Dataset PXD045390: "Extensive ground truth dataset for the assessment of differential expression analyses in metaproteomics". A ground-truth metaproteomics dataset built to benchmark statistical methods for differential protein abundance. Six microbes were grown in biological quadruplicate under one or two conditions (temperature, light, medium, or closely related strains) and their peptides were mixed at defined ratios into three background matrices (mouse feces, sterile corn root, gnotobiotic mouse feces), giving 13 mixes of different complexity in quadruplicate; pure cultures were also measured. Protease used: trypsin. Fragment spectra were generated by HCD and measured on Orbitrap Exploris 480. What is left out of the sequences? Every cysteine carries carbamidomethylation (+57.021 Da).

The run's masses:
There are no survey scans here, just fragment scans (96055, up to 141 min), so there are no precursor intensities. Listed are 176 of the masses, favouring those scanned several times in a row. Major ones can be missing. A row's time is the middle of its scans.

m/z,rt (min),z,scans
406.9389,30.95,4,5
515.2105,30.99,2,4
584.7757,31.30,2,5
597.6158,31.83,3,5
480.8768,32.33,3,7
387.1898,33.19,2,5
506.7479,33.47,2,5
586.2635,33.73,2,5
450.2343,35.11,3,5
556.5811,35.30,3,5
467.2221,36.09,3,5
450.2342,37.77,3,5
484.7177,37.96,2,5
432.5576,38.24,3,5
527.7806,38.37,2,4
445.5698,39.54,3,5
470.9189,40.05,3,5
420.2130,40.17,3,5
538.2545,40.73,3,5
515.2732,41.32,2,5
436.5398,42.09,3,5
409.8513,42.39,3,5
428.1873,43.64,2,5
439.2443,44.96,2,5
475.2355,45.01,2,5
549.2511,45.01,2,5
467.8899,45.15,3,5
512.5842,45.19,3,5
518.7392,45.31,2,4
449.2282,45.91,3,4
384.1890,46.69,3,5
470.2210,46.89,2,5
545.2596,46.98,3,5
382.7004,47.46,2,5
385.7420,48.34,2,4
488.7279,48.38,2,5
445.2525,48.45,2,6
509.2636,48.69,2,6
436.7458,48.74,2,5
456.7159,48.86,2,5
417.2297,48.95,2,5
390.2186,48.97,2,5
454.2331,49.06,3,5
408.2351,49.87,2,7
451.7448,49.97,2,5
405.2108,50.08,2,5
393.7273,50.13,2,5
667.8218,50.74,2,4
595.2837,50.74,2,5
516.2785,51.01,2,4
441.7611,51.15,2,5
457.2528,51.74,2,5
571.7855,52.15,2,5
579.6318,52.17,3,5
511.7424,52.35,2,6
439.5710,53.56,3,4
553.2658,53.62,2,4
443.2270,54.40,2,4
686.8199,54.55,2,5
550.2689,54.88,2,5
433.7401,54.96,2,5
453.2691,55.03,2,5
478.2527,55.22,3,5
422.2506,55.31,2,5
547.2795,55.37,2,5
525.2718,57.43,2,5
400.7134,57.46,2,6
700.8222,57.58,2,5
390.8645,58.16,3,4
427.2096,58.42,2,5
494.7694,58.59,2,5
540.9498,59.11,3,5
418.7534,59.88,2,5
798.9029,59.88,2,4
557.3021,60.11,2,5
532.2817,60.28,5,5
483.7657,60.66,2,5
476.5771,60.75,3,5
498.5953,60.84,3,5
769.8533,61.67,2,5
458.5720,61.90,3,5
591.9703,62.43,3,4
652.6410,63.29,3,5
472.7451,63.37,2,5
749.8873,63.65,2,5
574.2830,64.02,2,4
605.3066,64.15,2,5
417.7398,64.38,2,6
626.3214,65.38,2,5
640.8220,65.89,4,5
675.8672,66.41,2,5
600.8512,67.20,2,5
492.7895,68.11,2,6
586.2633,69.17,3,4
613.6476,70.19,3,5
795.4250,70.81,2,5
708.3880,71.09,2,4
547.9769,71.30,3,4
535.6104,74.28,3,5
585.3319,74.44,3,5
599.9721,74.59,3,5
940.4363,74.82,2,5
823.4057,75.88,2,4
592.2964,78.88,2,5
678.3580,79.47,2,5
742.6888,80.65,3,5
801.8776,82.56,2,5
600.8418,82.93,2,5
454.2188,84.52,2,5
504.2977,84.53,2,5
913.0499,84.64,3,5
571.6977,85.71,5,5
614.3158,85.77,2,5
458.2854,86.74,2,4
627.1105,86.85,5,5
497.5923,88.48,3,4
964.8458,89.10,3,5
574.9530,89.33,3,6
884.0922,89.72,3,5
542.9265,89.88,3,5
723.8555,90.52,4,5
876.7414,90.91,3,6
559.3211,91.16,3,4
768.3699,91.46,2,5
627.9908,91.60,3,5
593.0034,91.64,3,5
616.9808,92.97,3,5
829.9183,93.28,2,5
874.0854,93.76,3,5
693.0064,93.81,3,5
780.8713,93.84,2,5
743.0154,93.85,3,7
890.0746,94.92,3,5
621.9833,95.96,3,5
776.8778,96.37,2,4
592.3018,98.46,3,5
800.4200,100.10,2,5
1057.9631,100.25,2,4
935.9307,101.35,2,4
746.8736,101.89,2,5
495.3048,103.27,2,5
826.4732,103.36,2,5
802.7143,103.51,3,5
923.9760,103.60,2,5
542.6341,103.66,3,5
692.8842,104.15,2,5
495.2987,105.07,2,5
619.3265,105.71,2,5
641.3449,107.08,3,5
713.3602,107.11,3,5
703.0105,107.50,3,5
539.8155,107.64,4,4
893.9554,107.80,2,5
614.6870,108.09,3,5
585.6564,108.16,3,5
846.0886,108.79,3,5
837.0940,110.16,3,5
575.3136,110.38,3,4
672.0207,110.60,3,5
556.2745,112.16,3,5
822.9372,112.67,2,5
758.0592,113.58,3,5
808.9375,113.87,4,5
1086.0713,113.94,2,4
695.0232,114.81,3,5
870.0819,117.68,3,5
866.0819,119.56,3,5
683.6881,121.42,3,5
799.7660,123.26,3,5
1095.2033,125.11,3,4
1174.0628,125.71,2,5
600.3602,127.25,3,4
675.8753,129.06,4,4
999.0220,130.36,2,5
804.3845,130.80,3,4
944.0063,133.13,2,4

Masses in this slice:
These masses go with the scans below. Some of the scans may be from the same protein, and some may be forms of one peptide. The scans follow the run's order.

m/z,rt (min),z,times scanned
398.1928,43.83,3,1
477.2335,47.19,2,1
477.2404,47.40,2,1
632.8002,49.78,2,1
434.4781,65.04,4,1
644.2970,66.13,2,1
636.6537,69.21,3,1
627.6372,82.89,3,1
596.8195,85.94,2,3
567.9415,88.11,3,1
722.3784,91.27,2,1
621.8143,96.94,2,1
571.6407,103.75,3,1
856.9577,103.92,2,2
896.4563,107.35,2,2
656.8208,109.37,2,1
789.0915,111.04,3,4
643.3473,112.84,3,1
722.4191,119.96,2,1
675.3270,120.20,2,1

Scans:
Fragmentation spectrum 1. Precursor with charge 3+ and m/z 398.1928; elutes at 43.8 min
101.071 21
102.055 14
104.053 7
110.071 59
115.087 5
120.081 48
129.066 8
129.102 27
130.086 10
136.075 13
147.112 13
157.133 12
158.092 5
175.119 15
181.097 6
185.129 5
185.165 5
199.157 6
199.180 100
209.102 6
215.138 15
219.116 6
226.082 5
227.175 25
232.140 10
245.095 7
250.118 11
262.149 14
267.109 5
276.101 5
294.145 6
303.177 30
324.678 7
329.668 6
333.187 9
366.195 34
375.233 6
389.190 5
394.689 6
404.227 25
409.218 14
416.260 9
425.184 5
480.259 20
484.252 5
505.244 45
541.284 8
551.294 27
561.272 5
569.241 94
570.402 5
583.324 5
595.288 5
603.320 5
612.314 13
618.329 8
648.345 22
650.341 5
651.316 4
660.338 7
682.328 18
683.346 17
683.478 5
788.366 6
Assignment: not identified

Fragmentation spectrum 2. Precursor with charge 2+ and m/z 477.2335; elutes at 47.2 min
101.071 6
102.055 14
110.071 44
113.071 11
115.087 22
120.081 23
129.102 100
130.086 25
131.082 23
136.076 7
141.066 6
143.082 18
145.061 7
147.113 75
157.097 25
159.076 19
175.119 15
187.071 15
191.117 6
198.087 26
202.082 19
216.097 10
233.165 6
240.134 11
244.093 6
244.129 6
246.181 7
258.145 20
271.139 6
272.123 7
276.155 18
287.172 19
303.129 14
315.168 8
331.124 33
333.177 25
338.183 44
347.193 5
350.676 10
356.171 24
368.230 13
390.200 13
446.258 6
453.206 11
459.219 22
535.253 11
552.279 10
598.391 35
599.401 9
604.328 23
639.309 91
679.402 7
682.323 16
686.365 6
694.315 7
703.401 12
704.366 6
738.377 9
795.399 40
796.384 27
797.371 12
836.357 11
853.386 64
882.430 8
Assignment: ASGVSVDYR
Certainty: 90%
Annotation: y5+ at 639.31, y2+ at 338.18, y7+ at 795.40, b3-H2O+ at 198.09, a2+ at 131.08, b2+ at 159.08, a4+ at 287.17, y1+ at 175.12, y3+ at 453.21, y4-NH3+ at 535.25, b3+ at 216.10, y4+ at 552.28, y6+ at 738.38, y8+ at 882.43, b4+ at 315.17, Y immonium at 136.08, b2-H2O+ at 141.07, internal SGV at 244.13

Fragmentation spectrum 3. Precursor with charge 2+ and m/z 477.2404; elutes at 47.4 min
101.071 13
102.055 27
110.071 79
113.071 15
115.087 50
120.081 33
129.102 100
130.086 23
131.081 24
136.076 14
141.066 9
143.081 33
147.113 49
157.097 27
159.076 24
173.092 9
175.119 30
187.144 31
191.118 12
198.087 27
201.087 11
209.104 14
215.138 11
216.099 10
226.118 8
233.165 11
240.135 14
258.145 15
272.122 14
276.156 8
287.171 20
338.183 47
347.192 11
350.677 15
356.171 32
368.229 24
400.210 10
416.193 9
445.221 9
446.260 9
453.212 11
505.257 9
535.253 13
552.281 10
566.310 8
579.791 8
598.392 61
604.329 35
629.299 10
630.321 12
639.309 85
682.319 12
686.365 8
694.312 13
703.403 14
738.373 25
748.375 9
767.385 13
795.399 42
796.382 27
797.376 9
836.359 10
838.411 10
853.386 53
The same precursor as scan 2 and at about the same time. The peaks in common include scan 2's b3+, y1+, y2+, y3+, y4+, y5+, y6+ and y7+.
Assignment: ASGVSVDYR
Certainty: 99%
Annotation: y5+ at 639.31, y2+ at 338.18, y7+ at 795.40, y1+ at 175.12, b3-H2O+ at 198.09, y6+ at 738.37, b2+ at 159.08, a2+ at 131.08, Y immonium at 136.08, y4-NH3+ at 535.25, y3+ at 453.21, b3+ at 216.10, y4+ at 552.28, b2-H2O+ at 141.07

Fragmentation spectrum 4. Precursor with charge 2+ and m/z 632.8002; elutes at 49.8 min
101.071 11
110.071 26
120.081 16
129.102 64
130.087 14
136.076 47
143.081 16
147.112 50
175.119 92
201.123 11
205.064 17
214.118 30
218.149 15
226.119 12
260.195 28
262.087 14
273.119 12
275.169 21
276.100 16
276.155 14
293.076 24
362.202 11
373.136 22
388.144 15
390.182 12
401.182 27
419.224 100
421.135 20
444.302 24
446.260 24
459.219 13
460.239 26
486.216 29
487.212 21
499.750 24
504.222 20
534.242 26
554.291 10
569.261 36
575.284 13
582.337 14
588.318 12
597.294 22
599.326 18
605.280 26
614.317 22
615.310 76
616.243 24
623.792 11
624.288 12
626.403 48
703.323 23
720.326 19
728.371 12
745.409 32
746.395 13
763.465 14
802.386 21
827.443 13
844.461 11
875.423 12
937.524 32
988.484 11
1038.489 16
Assignment: M(+15.99)GASVVGADPSEK via the M+1 peak
Certainty: 85%
Annotation: y1-H2O+ at 129.10, y1+ at 147.11, y4+ at 460.24, y7+ at 703.32, y8+ at 802.39, b2+ at 205.06, b3+ at 276.10, y2+ at 276.16, y1-NH3+ at 130.09, prec-NH3++ isotope at 624.29, y10+ at 988.48, prec-NH3++ at 623.79, b7-CH4SO+ at 554.29

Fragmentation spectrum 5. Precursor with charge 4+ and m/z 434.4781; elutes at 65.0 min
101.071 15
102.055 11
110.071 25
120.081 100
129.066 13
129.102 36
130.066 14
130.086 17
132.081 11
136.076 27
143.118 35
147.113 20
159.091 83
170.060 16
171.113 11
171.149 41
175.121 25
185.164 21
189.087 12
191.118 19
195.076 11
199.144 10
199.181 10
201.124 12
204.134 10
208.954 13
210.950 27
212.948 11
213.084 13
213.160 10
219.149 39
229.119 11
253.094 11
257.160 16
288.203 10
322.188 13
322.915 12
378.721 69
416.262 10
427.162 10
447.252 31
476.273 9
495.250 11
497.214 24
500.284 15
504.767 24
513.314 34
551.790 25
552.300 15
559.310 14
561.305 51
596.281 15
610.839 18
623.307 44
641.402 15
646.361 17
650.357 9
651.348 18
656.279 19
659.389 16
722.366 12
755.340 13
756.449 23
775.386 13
Assignment: QEWAVLDHDKPGLAR
Certainty: 99%
Annotation: W immonium at 159.09, y7++ at 378.72, y10++ at 561.31, y5+ at 513.31, y8++ at 447.25, H immonium at 110.07, y1+ at 175.12, y9++ at 504.77, b4-H2O+ at 497.21, y7+ at 756.45, y11++ at 610.84, y12++ at 646.36, y5++ at 257.16, y10-H2O++ at 552.30, b5-H2O+ at 596.28, y6+ at 641.40, a1+ at 101.07, E immonium at 102.06, b3-NH3+ at 427.16, y4+ at 416.26

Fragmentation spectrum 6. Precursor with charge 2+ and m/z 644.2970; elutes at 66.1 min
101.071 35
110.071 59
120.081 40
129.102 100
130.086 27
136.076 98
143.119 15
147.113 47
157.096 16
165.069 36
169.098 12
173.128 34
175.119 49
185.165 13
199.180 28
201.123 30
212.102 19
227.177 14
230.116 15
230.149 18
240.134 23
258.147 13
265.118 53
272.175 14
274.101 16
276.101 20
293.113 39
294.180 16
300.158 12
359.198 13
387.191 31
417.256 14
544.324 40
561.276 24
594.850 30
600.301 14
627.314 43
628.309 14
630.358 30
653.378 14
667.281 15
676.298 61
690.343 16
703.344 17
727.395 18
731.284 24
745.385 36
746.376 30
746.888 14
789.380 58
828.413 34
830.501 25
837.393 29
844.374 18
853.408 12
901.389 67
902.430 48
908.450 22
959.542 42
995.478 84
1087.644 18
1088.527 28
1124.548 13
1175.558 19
Assignment: YESYDAGDVIR
Certainty: 99%
Annotation: Y immonium at 136.08, y9+ at 995.48, a2+ at 265.12, y1+ at 175.12, b2+ at 293.11, y7+ at 745.39, y6+ at 630.36, y8+ at 908.45

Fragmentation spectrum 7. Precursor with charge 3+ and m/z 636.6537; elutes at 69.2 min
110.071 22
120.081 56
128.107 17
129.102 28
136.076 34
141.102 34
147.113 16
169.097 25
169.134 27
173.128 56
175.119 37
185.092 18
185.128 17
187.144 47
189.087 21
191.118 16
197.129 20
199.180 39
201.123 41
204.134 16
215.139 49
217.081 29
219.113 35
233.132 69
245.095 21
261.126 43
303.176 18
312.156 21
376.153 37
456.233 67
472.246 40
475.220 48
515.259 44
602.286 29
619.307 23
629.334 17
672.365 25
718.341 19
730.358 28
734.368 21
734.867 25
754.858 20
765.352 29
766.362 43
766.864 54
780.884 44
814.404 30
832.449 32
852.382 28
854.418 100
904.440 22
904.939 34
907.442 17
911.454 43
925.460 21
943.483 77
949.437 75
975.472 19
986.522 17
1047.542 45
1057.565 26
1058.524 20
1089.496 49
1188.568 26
Assignment: VTFTSDNRSDLPEVTAR
Certainty: 99%
Annotation: y15++ at 854.42, F immonium at 120.08, a2+ at 173.13, y14++ at 780.88, b2+ at 201.12, y1+ at 175.12, y16++ at 904.94, b7+ at 765.35, y13++ at 730.36, y6+ at 672.37, y11++ at 629.33
Likely interfering peptide: LTSTAAIDTSPSYSPDGAR/3 at m/z 637.31, with b2+ at 215.14, y3+ at 303.18, y5+ at 515.26, y6+ at 602.29, y8+ at 852.38, y9+ at 949.44

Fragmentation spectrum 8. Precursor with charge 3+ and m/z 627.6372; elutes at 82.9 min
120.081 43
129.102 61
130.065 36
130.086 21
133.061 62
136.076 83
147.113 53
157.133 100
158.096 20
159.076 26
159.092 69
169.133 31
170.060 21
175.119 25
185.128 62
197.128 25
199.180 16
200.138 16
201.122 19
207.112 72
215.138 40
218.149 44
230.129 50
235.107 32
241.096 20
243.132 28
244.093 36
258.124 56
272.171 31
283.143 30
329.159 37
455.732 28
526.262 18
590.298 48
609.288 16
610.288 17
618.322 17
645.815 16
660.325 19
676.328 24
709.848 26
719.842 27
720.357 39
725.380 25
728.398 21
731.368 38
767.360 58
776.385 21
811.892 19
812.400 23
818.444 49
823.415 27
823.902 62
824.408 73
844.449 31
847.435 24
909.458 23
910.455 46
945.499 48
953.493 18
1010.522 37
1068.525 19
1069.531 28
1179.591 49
Assignment: AYLDQAVSELDETDRR
Certainty: 90%
Annotation: Y immonium at 136.08, y14++ isotope at 824.41, a2+ at 207.11, y14++ at 823.90, y13++ at 767.36, b2+ at 235.11, y12++ at 709.85, y1+ at 175.12, y5+ at 676.33, y10++ at 610.29, y11++ at 645.82
Likely interfering peptide: WAALSGDPEDIYKTDAK/3 at m/z 627.31, with y1+ at 147.11, y2+ at 218.15, b2+ at 258.12, b3+ at 329.16, y6+ at 725.38, y8+ at 953.49, y10+ at 1179.59

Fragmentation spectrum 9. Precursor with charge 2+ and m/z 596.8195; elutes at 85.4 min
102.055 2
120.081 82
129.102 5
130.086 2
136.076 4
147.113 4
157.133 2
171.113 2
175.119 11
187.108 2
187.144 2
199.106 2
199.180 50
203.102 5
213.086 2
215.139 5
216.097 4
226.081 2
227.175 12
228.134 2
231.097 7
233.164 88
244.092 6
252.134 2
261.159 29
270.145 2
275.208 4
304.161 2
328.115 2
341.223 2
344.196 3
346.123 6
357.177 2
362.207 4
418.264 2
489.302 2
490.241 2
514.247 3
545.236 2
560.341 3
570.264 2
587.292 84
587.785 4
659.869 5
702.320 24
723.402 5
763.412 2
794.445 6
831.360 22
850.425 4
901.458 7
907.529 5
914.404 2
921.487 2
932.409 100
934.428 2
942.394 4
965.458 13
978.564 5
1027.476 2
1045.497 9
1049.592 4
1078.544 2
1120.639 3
Assignment: unidentified
Several fragments fit a peptide of similar m/z: FLTEDPWER/2 at m/z 596.78, with y1+ at 175.12, b2+ at 261.16, y2+ at 304.16, b3+ at 362.21, y3+ at 490.24, y4+ at 587.29, y5+ at 702.32, y6+ at 831.36, y7+ at 932.41, y8+ at 1045.50

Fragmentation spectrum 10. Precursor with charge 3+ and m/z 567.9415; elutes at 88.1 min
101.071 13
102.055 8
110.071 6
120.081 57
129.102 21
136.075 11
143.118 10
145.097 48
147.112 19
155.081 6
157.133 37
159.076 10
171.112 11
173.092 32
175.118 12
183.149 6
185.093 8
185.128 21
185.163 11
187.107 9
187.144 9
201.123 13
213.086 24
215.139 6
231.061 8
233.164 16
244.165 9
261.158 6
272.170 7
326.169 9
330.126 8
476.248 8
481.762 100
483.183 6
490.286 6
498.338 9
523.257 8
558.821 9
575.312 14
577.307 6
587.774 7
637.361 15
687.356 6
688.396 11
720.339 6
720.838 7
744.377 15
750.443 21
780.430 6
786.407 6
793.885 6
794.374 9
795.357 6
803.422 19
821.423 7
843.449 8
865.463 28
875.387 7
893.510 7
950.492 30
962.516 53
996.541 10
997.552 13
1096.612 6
Assignment: DDVIASEEVGEFVHR
Certainty: 90%
Annotation: F immonium at 120.08, y6+ at 744.38, y1+ at 175.12, b2+ at 231.06, E immonium at 102.06, b3+ at 330.13, y7+ at 843.45, H immonium at 110.07, y14++ at 793.89, y5+ at 687.36

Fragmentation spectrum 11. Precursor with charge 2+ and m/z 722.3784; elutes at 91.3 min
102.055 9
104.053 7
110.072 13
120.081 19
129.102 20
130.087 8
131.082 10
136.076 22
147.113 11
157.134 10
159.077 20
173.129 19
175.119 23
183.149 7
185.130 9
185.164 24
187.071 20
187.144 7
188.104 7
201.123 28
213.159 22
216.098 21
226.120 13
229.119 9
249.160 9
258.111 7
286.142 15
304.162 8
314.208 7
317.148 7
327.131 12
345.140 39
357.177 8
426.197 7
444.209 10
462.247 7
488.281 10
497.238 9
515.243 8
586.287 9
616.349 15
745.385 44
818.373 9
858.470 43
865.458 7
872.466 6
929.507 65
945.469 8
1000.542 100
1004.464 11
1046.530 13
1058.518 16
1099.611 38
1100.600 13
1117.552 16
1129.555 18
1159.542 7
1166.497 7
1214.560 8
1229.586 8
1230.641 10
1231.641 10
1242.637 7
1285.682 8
Assignment: SAGEVAALEQAIER
Certainty: 99%
Annotation: y9+ at 1000.54, y8+ at 929.51, y6+ at 745.39, y7+ at 858.47, b4+ at 345.14, y10+ at 1099.61, internal EV-CO at 201.12, y1+ at 175.12, b3+ at 216.10, b2+ at 159.08, internal GE at 187.07, internal GEV at 286.14, y5+ at 616.35, b4-H2O+ at 327.13, internal AL-CO at 157.13, b5+ at 444.21, a2+ at 131.08, y4+ at 488.28, internal AL at 185.13, b6-H2O+ at 497.24, E immonium at 102.06, internal EV at 229.12, b7+ at 586.29, y2+ at 304.16, y12+ at 1285.68, internal AGEV at 357.18, b6+ at 515.24, a3+ at 188.10, b5-H2O+ at 426.20, a4+ at 317.15, internal EQ at 258.11

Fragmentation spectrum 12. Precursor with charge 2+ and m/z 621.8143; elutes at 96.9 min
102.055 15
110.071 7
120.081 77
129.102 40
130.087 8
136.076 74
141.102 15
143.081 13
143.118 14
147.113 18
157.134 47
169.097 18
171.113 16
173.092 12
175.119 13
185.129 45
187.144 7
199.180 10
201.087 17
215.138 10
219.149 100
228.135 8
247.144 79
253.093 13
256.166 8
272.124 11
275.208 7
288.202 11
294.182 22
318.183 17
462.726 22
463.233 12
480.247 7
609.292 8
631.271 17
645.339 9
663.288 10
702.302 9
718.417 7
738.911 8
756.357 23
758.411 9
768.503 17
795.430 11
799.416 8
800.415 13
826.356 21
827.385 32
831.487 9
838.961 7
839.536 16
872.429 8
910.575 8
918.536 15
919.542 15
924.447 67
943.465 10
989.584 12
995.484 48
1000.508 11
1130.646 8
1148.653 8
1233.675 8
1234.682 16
Assignment: FVAPAFEADFK via the M+1 peak
Certainty: 99%
Annotation: a2+ at 219.15, b2+ at 247.14, F immonium at 120.08, y8+ at 924.45, y9+ at 995.48, y1-H2O+ at 129.10, y7+ at 827.39, y6+ at 756.36, y8++ at 462.73, y2+ at 294.18, internal AP at 169.10, y1+ at 147.11, internal EA at 201.09, internal PAFEAD at 631.27, b3+ at 318.18, internal VA at 171.11, E immonium at 102.06, internal AP-CO at 141.10, internal VA-CO at 143.12, internal EA-CO at 173.09, y1-NH3+ at 130.09, y5+ at 609.29, y4+ at 480.25

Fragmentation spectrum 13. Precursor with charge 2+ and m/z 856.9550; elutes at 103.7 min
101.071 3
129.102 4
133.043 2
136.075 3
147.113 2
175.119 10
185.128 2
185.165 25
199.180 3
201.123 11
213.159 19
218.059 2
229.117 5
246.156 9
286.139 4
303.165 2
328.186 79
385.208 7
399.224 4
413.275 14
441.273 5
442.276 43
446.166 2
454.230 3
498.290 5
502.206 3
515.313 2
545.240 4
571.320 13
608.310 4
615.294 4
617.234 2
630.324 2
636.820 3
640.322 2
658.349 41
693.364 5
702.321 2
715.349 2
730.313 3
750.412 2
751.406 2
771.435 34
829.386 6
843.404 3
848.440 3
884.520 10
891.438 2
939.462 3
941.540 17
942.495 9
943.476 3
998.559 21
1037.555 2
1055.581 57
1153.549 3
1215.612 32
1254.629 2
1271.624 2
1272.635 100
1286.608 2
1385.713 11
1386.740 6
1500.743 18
Assignment: VLDIGCGGGLLSEPVAR
Certainty: 99%
Annotation: y13+ at 1272.64, b3+ at 328.19, y11+ at 1055.58, y4+ at 442.28, y6+ at 658.35, y7+ at 771.44, y12+ at 1215.61, a2+ at 185.17, y10+ at 998.56, b2+ at 213.16, y15+ at 1500.74, y9+ at 941.54, a4+ at 413.28, y5+ at 571.32, y14+ at 1385.71, internal LS at 201.12, y8+ at 884.52, y1+ at 175.12, y2+ at 246.16, b9+ at 829.39, internal LD at 229.12, y14++ at 693.36, b4+ at 441.27, b5+ at 498.29, y12++ at 608.31, internal DIG at 286.14, internal LDIG at 399.22, y13++ at 636.82, prec-NH3++ at 848.44, C(cam) immonium at 133.04, y13-H2O+ at 1254.63, internal GC at 218.06, internal DIGC at 446.17, b7+ at 715.35, b13+ at 1271.62

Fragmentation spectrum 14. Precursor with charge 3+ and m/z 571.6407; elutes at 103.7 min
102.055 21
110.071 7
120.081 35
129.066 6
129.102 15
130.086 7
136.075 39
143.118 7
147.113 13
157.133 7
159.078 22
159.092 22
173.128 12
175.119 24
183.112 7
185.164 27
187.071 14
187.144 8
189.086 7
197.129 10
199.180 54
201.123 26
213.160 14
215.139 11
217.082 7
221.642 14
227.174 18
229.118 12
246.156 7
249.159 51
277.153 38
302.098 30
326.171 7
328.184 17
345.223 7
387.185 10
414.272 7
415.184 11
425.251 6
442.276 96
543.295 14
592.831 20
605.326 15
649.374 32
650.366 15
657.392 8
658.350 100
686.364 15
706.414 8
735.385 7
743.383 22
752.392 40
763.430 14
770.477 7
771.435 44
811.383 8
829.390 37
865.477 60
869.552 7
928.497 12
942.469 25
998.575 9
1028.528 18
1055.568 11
The same neutral mass as scan 13, in a different charge state and at about the same time. Shared peaks include that scan's b3+, b9+, y1+, y2+, y4+, y6+, y7+ and y10+.
Assignment: VLDIGCGGGLLSEPVAR
Certainty: 99%
Annotation: y6+ at 658.35, y4+ at 442.28, y7+ at 771.44, y5-H2O++ at 277.15, b9+ at 829.39, a2+ at 185.16, b10+ at 942.47, y1+ at 175.12, E immonium at 102.06, b3+ at 328.18, y4++ at 221.64, b2+ at 213.16, b11+ at 1055.57, y10+ at 998.58, b9-H2O+ at 811.38, y2+ at 246.16, y3+ at 345.22, internal EPV at 326.17, y4-NH3+ at 425.25

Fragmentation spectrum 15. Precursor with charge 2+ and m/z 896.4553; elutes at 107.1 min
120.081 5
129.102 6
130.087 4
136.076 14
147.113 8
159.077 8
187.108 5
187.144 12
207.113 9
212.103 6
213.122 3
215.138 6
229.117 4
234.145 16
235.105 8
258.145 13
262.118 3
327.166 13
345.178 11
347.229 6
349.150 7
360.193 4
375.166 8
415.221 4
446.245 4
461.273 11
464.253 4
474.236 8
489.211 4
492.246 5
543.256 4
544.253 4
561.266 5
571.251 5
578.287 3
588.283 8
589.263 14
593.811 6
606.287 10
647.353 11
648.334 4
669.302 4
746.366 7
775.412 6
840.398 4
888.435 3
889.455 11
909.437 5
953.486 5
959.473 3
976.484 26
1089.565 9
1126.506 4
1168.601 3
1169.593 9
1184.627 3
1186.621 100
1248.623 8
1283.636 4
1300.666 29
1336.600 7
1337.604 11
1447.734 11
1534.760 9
Assignment: TGVSFNPLSNQWNLSK
Certainty: 99%
Annotation: y10+ at 1186.62, y11+ at 1300.67, y8+ at 976.48, y2+ at 234.15, b6-NH3+ at 589.26, b3+ at 258.15, b4-H2O+ at 327.17, b4+ at 345.18, y4+ at 461.27, y5+ at 647.35, y12+ at 1447.73, y7+ at 889.46, b6+ at 606.29, y13+ at 1534.76, y9+ at 1089.57, y10-NH3+ at 1169.59, y1+ at 147.11, b5-H2O+ at 474.24, b6-H2O+ at 588.28, b2+ at 159.08, internal SFN at 349.15, y3+ at 347.23, y10++ at 593.81, internal NP at 212.10, y1-H2O+ at 129.10, y6+ at 775.41, F immonium at 120.08, b5+ at 492.25, internal VS at 187.11, y11-NH3+ at 1283.64, y1-NH3+ at 130.09, a5+ at 464.25, internal FN at 262.12, y10-H2O+ at 1168.60
Likely interfering peptide: TIEAMQAVIDNYPNSEYVDDAQAK/3 at m/z 895.74, with b2+ at 215.14, b4+ at 415.22, y7+ at 746.37, y8+ at 909.44, y12+ at 1336.60

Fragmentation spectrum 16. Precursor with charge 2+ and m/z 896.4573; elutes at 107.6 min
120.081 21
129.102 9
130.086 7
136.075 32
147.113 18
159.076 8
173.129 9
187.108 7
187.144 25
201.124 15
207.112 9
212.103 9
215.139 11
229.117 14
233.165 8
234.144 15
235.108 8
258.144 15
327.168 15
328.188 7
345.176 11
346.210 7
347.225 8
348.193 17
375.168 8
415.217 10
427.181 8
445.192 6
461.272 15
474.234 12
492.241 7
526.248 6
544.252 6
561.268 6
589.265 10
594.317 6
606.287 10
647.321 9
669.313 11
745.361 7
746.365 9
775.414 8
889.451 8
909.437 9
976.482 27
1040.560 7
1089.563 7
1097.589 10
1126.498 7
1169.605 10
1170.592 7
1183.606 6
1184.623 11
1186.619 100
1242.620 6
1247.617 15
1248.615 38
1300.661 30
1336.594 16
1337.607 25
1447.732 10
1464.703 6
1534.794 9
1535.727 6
The same precursor as scan 15 and at about the same time. Shared peaks include that scan's y4+, y6+, y7+, y8+, y9+, y10+, y11+ and y12+.
Assignment: TGVSFNPLSNQWNLSK
Certainty: 99%
Annotation: y10+ at 1186.62, y11+ at 1300.66, y8+ at 976.48, F immonium at 120.08, y1+ at 147.11, y4+ at 461.27, y2+ at 234.14, b4-H2O+ at 327.17, b3+ at 258.14, internal LS at 201.12, b5-H2O+ at 474.23, b4+ at 345.18, b6-NH3+ at 589.27, b6+ at 606.29, y12+ at 1447.73, internal LS-CO at 173.13, internal NP at 212.10, y1-H2O+ at 129.10, internal SF-CO at 207.11, y6+ at 775.41, y7+ at 889.45, y3+ at 347.23, internal SF at 235.11, b2+ at 159.08, y9+ at 1089.56, y1-NH3+ at 130.09, b5+ at 492.24, internal VS at 187.11
Likely interfering peptide: TIEAMQAVIDNYPNSEYVDDAQAK/3 at m/z 895.75, with b2+ at 215.14, y3+ at 346.21, b4+ at 415.22, y7+ at 746.37, y12+ at 1336.59

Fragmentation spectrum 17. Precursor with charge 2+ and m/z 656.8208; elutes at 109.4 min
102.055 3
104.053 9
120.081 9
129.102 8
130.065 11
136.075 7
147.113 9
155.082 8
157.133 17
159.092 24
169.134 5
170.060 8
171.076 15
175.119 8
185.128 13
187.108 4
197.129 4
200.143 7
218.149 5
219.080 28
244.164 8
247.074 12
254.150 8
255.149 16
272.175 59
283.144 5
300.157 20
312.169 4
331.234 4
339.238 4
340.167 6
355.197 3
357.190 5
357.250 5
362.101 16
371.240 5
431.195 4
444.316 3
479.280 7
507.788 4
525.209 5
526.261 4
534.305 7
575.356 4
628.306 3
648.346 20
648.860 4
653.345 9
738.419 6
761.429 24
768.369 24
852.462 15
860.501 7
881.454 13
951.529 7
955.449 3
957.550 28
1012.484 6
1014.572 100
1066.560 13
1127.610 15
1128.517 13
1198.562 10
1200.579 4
Assignment: DMDVNYMLLAK
Certainty: 99%
Annotation: a2+ at 219.08, b3+ at 362.10, y7+ at 852.46, y9+ at 1066.56, b2+ at 247.07, y1+ at 147.11, M immonium at 104.05, y1-H2O+ at 129.10, Y immonium at 136.08, y8+ at 951.53, y6+ at 738.42, y2+ at 218.15, y5+ at 575.36, y3+ at 331.23, y4+ at 444.32
Likely interfering peptide: IADMLDMAYIR/2 at m/z 656.32, with y1+ at 175.12, b2+ at 185.13, b3+ at 300.16, b4+ at 431.20, y5+ at 653.35, y6+ at 768.37, y7+ at 881.45, y10+ at 1198.56

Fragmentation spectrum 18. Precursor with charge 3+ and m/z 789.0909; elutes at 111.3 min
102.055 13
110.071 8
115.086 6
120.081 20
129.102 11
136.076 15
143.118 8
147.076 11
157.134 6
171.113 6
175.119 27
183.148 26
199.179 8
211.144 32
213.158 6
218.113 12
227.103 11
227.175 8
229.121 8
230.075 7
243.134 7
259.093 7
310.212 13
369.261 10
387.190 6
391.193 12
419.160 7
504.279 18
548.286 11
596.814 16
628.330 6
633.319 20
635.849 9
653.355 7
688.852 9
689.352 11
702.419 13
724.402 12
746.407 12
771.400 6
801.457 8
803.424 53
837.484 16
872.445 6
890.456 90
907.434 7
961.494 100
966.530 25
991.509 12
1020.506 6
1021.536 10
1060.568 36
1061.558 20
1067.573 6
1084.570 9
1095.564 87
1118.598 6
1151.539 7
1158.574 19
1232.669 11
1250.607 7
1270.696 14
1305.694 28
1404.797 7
Assignment: LVRPEELEEPLVASGLEITDR
Certainty: 99%
Annotation: y9+ at 961.49, y8+ at 890.46, b9+ at 1095.56, y7+ at 803.42, y10+ at 1060.57, internal PL at 211.14, b11+ at 1305.69, y1+ at 175.12, internal PL-CO at 183.15, b8+ at 966.53, y5+ at 633.32, y4+ at 504.28, b7+ at 837.48, b10++ at 596.81, y12+ at 1270.70, E immonium at 102.06, internal PLV at 310.21, b6+ at 724.40, y3+ at 391.19, y6+ at 746.41, b9++ at 548.29, internal PE at 227.10, b3+ at 369.26, y12++ at 635.85, internal VA-CO at 143.12, b11++ at 653.36, internal EL at 243.13, internal EE at 259.09, internal VA at 171.11, internal SGLE at 387.19, y8-H2O+ at 872.45, a9+ at 1067.57, b2+ at 213.16

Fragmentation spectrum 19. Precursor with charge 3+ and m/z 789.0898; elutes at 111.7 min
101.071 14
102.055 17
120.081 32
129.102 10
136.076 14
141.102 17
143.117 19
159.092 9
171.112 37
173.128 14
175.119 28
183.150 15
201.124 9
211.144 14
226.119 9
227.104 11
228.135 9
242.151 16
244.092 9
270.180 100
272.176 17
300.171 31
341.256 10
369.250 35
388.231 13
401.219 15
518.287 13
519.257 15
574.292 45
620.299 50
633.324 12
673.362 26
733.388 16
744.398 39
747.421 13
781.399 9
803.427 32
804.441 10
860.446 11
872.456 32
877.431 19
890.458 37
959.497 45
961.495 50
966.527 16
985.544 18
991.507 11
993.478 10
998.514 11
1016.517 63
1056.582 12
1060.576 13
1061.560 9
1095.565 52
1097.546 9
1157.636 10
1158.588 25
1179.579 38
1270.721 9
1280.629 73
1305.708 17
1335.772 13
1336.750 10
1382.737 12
The same precursor as scan 18 and at about the same time. The peaks in common include scan 18's b11+, y1+, y5+, y7+, y8+, y9+, y10+ and y12+.
Assignment: LVRPEELEEPLVASGLEITDR
Certainty: 90%
Annotation: b9+ at 1095.57, y9+ at 961.50, y8+ at 890.46, y7+ at 803.43, y8-H2O+ at 872.46, y1+ at 175.12, b11+ at 1305.71, E immonium at 102.06, b8+ at 966.53, y10+ at 1060.58, y13-NH3+ at 1382.74, y5+ at 633.32, y12+ at 1270.72
Likely interfering peptide: AVVVPTVSDNPQTALQAVGEAAAR/3 at m/z 788.76, with b2+ at 171.11, b3+ at 270.18, b4+ at 369.25, y4+ at 388.23, y6+ at 574.29, y7+ at 673.36, y8+ at 744.40, y10+ at 985.54, y11+ at 1056.58, y12+ at 1157.64

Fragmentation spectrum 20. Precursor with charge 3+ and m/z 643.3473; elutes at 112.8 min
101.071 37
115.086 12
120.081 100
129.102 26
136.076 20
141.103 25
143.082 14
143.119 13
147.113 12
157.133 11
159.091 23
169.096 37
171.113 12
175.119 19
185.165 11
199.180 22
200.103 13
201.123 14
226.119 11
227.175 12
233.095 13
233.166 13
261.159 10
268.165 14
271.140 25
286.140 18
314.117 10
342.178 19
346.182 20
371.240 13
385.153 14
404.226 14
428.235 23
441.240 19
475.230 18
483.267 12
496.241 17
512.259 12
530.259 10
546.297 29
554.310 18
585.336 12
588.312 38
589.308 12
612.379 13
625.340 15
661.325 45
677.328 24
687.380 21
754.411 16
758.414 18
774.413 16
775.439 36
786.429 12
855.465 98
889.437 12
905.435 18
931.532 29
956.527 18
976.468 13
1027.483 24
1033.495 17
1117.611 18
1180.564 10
Assignment: AAQAVLAEFATPAVIEGGGR
Certainty: 99%
Annotation: F immonium at 120.08, y9+ at 855.47, y6+ at 588.31, Q immonium at 101.07, b3+ at 271.14, y9++ at 428.24, y7+ at 687.38, y4+ at 346.18, b4+ at 342.18, b5+ at 441.24, y1+ at 175.12, y10+ at 956.53, y8+ at 758.41, y5+ at 475.23, b8+ at 754.41, internal PAV at 268.17, b2+ at 143.08, a2+ at 115.09
Likely interfering peptide: EMAAFAQFGSDLDAATQR/3 at m/z 643.63, with y3+ at 404.23, y5+ at 546.30, y6+ at 661.33, y7+ at 774.41, y8+ at 889.44, y9+ at 976.47, y10+ at 1033.50, y11+ at 1180.56

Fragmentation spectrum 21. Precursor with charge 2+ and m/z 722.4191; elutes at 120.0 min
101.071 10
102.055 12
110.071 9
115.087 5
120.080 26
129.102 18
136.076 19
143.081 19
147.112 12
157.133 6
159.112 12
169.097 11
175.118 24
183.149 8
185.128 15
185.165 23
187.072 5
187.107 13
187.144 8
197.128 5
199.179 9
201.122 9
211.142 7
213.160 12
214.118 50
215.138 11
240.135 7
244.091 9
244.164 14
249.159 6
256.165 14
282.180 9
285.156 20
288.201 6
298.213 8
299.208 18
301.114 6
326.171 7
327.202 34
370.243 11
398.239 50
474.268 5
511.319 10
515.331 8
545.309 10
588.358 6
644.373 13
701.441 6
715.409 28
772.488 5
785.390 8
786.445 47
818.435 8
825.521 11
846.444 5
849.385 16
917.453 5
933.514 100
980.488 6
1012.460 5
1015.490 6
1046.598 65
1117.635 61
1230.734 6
Assignment: AAALAIFAAENILR
Certainty: 99%
Annotation: y8+ at 933.51, y9+ at 1046.60, y10+ at 1117.64, b3+ at 214.12, b5+ at 398.24, y7+ at 786.45, b4+ at 327.20, y6+ at 715.41, F immonium at 120.08, y1+ at 175.12, b2+ at 143.08, a4+ at 299.21, internal AL at 185.13, internal AAL at 256.17, y5+ at 644.37, E immonium at 102.06, a5+ at 370.24, b6+ at 511.32, internal EN at 244.09, internal LAI at 298.21, y4+ at 515.33, internal AL-CO at 157.13, y2+ at 288.20, a2+ at 115.09

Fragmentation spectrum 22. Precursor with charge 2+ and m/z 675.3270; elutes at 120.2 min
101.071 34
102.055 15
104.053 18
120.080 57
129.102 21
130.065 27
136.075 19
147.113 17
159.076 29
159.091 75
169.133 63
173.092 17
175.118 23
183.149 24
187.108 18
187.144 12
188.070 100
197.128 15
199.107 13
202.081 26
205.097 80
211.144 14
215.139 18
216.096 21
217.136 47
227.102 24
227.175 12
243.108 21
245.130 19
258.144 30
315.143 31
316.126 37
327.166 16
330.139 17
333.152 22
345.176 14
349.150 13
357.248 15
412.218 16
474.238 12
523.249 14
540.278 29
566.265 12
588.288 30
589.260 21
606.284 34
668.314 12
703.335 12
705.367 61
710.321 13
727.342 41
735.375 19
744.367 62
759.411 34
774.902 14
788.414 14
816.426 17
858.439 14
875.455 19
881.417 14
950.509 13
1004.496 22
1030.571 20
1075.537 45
Compared with scan 15, this peptide measures about 442.26 Da lighter. Shared peaks include that scan's b2+, b3+, b4+ and b6+. Shifted by that mass: that scan's y5+ to 205.10 (y1+ here), y6+ to 333.15 (y2+ here), y10+ to 744.37 (y6+ here).
Assignment: TGVSFNPLSNQW
Certainty: 99%
Annotation: y1+ at 205.10, W immonium at 159.09, y6+ at 744.37, F immonium at 120.08, y6-NH3+ at 727.34, y2-NH3+ at 316.13, Q immonium at 101.07, b6+ at 606.28, y2-H2O+ at 315.14, b3+ at 258.14, b2+ at 159.08, internal PLSNQ at 540.28, y2+ at 333.15, b6-NH3+ at 589.26, internal SNQ at 330.14, b8+ at 816.43, internal NPLS at 412.22, b4-H2O+ at 327.17, b4+ at 345.18, internal SFN at 349.15, b5-H2O+ at 474.24, b7+ at 703.34

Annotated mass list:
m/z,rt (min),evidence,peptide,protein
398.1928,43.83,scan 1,unknown,-
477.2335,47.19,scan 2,ASGVSVDYR,ubiG
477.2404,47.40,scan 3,ASGVSVDYR,ubiG
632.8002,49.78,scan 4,M(+15.99)GASVVGADPSEK via the M+1 peak,ubiG
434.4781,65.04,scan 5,QEWAVLDHDKPGLAR,DUF5054 domain-containing protein (Q1MDW3)
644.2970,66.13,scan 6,YESYDAGDVIR,DUF5054 domain-containing protein (Q1MDW3)
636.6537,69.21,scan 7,VTFTSDNRSDLPEVTAR,Hydrolase (Q1MKK8)
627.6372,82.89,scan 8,AYLDQAVSELDETDRR,DUF5054 domain-containing protein (Q1MDW3)
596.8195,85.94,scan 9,unknown,-
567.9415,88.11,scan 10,DDVIASEEVGEFVHR,Hydrolase (Q1MKK8)
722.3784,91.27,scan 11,SAGEVAALEQAIER,DUF5054 domain-containing protein (Q1MDW3)
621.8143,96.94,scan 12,FVAPAFEADFK via the M+1 peak,Hydrolase (Q1MKK8)
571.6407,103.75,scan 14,VLDIGCGGGLLSEPVAR,ubiG
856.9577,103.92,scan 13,VLDIGCGGGLLSEPVAR,ubiG
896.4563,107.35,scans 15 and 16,TGVSFNPLSNQWNLSK,ubiG
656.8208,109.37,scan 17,DMDVNYMLLAK,ubiG
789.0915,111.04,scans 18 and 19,LVRPEELEEPLVASGLEITDR,ubiG
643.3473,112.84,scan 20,AAQAVLAEFATPAVIEGGGR,DUF5054 domain-containing protein (Q1MDW3)
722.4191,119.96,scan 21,AAALAIFAAENILR,ubiG
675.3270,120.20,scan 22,TGVSFNPLSNQW,ubiG

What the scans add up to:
- Scans 2, 3, 4, 13, 14, 15, 16, 17, 18, 19, 21 and 22: 8 peptides of Ubiquinone biosynthesis O-methyltransferase (ubiG, Q1MBA9, Rhizobium johnstonii). These scans cover residues 68-97, 108-116, 173-186 and 198-245 of its 248 residues.
- Scans 5, 6, 8, 11 and 20: 5 peptides of DUF5054 domain-containing protein (RL3376, Q1MDW3, Rhizobium johnstonii). These scans cover residues 71-84, 351-386, 429-439 and 449-463 of its 641 residues.
- Scans 7, 10 and 12: 3 peptides of Hydrolase (RL1000, Q1MKK8, Rhizobium johnstonii). These scans cover residues 34-44, 191-207 and 215-229 of its 263 residues.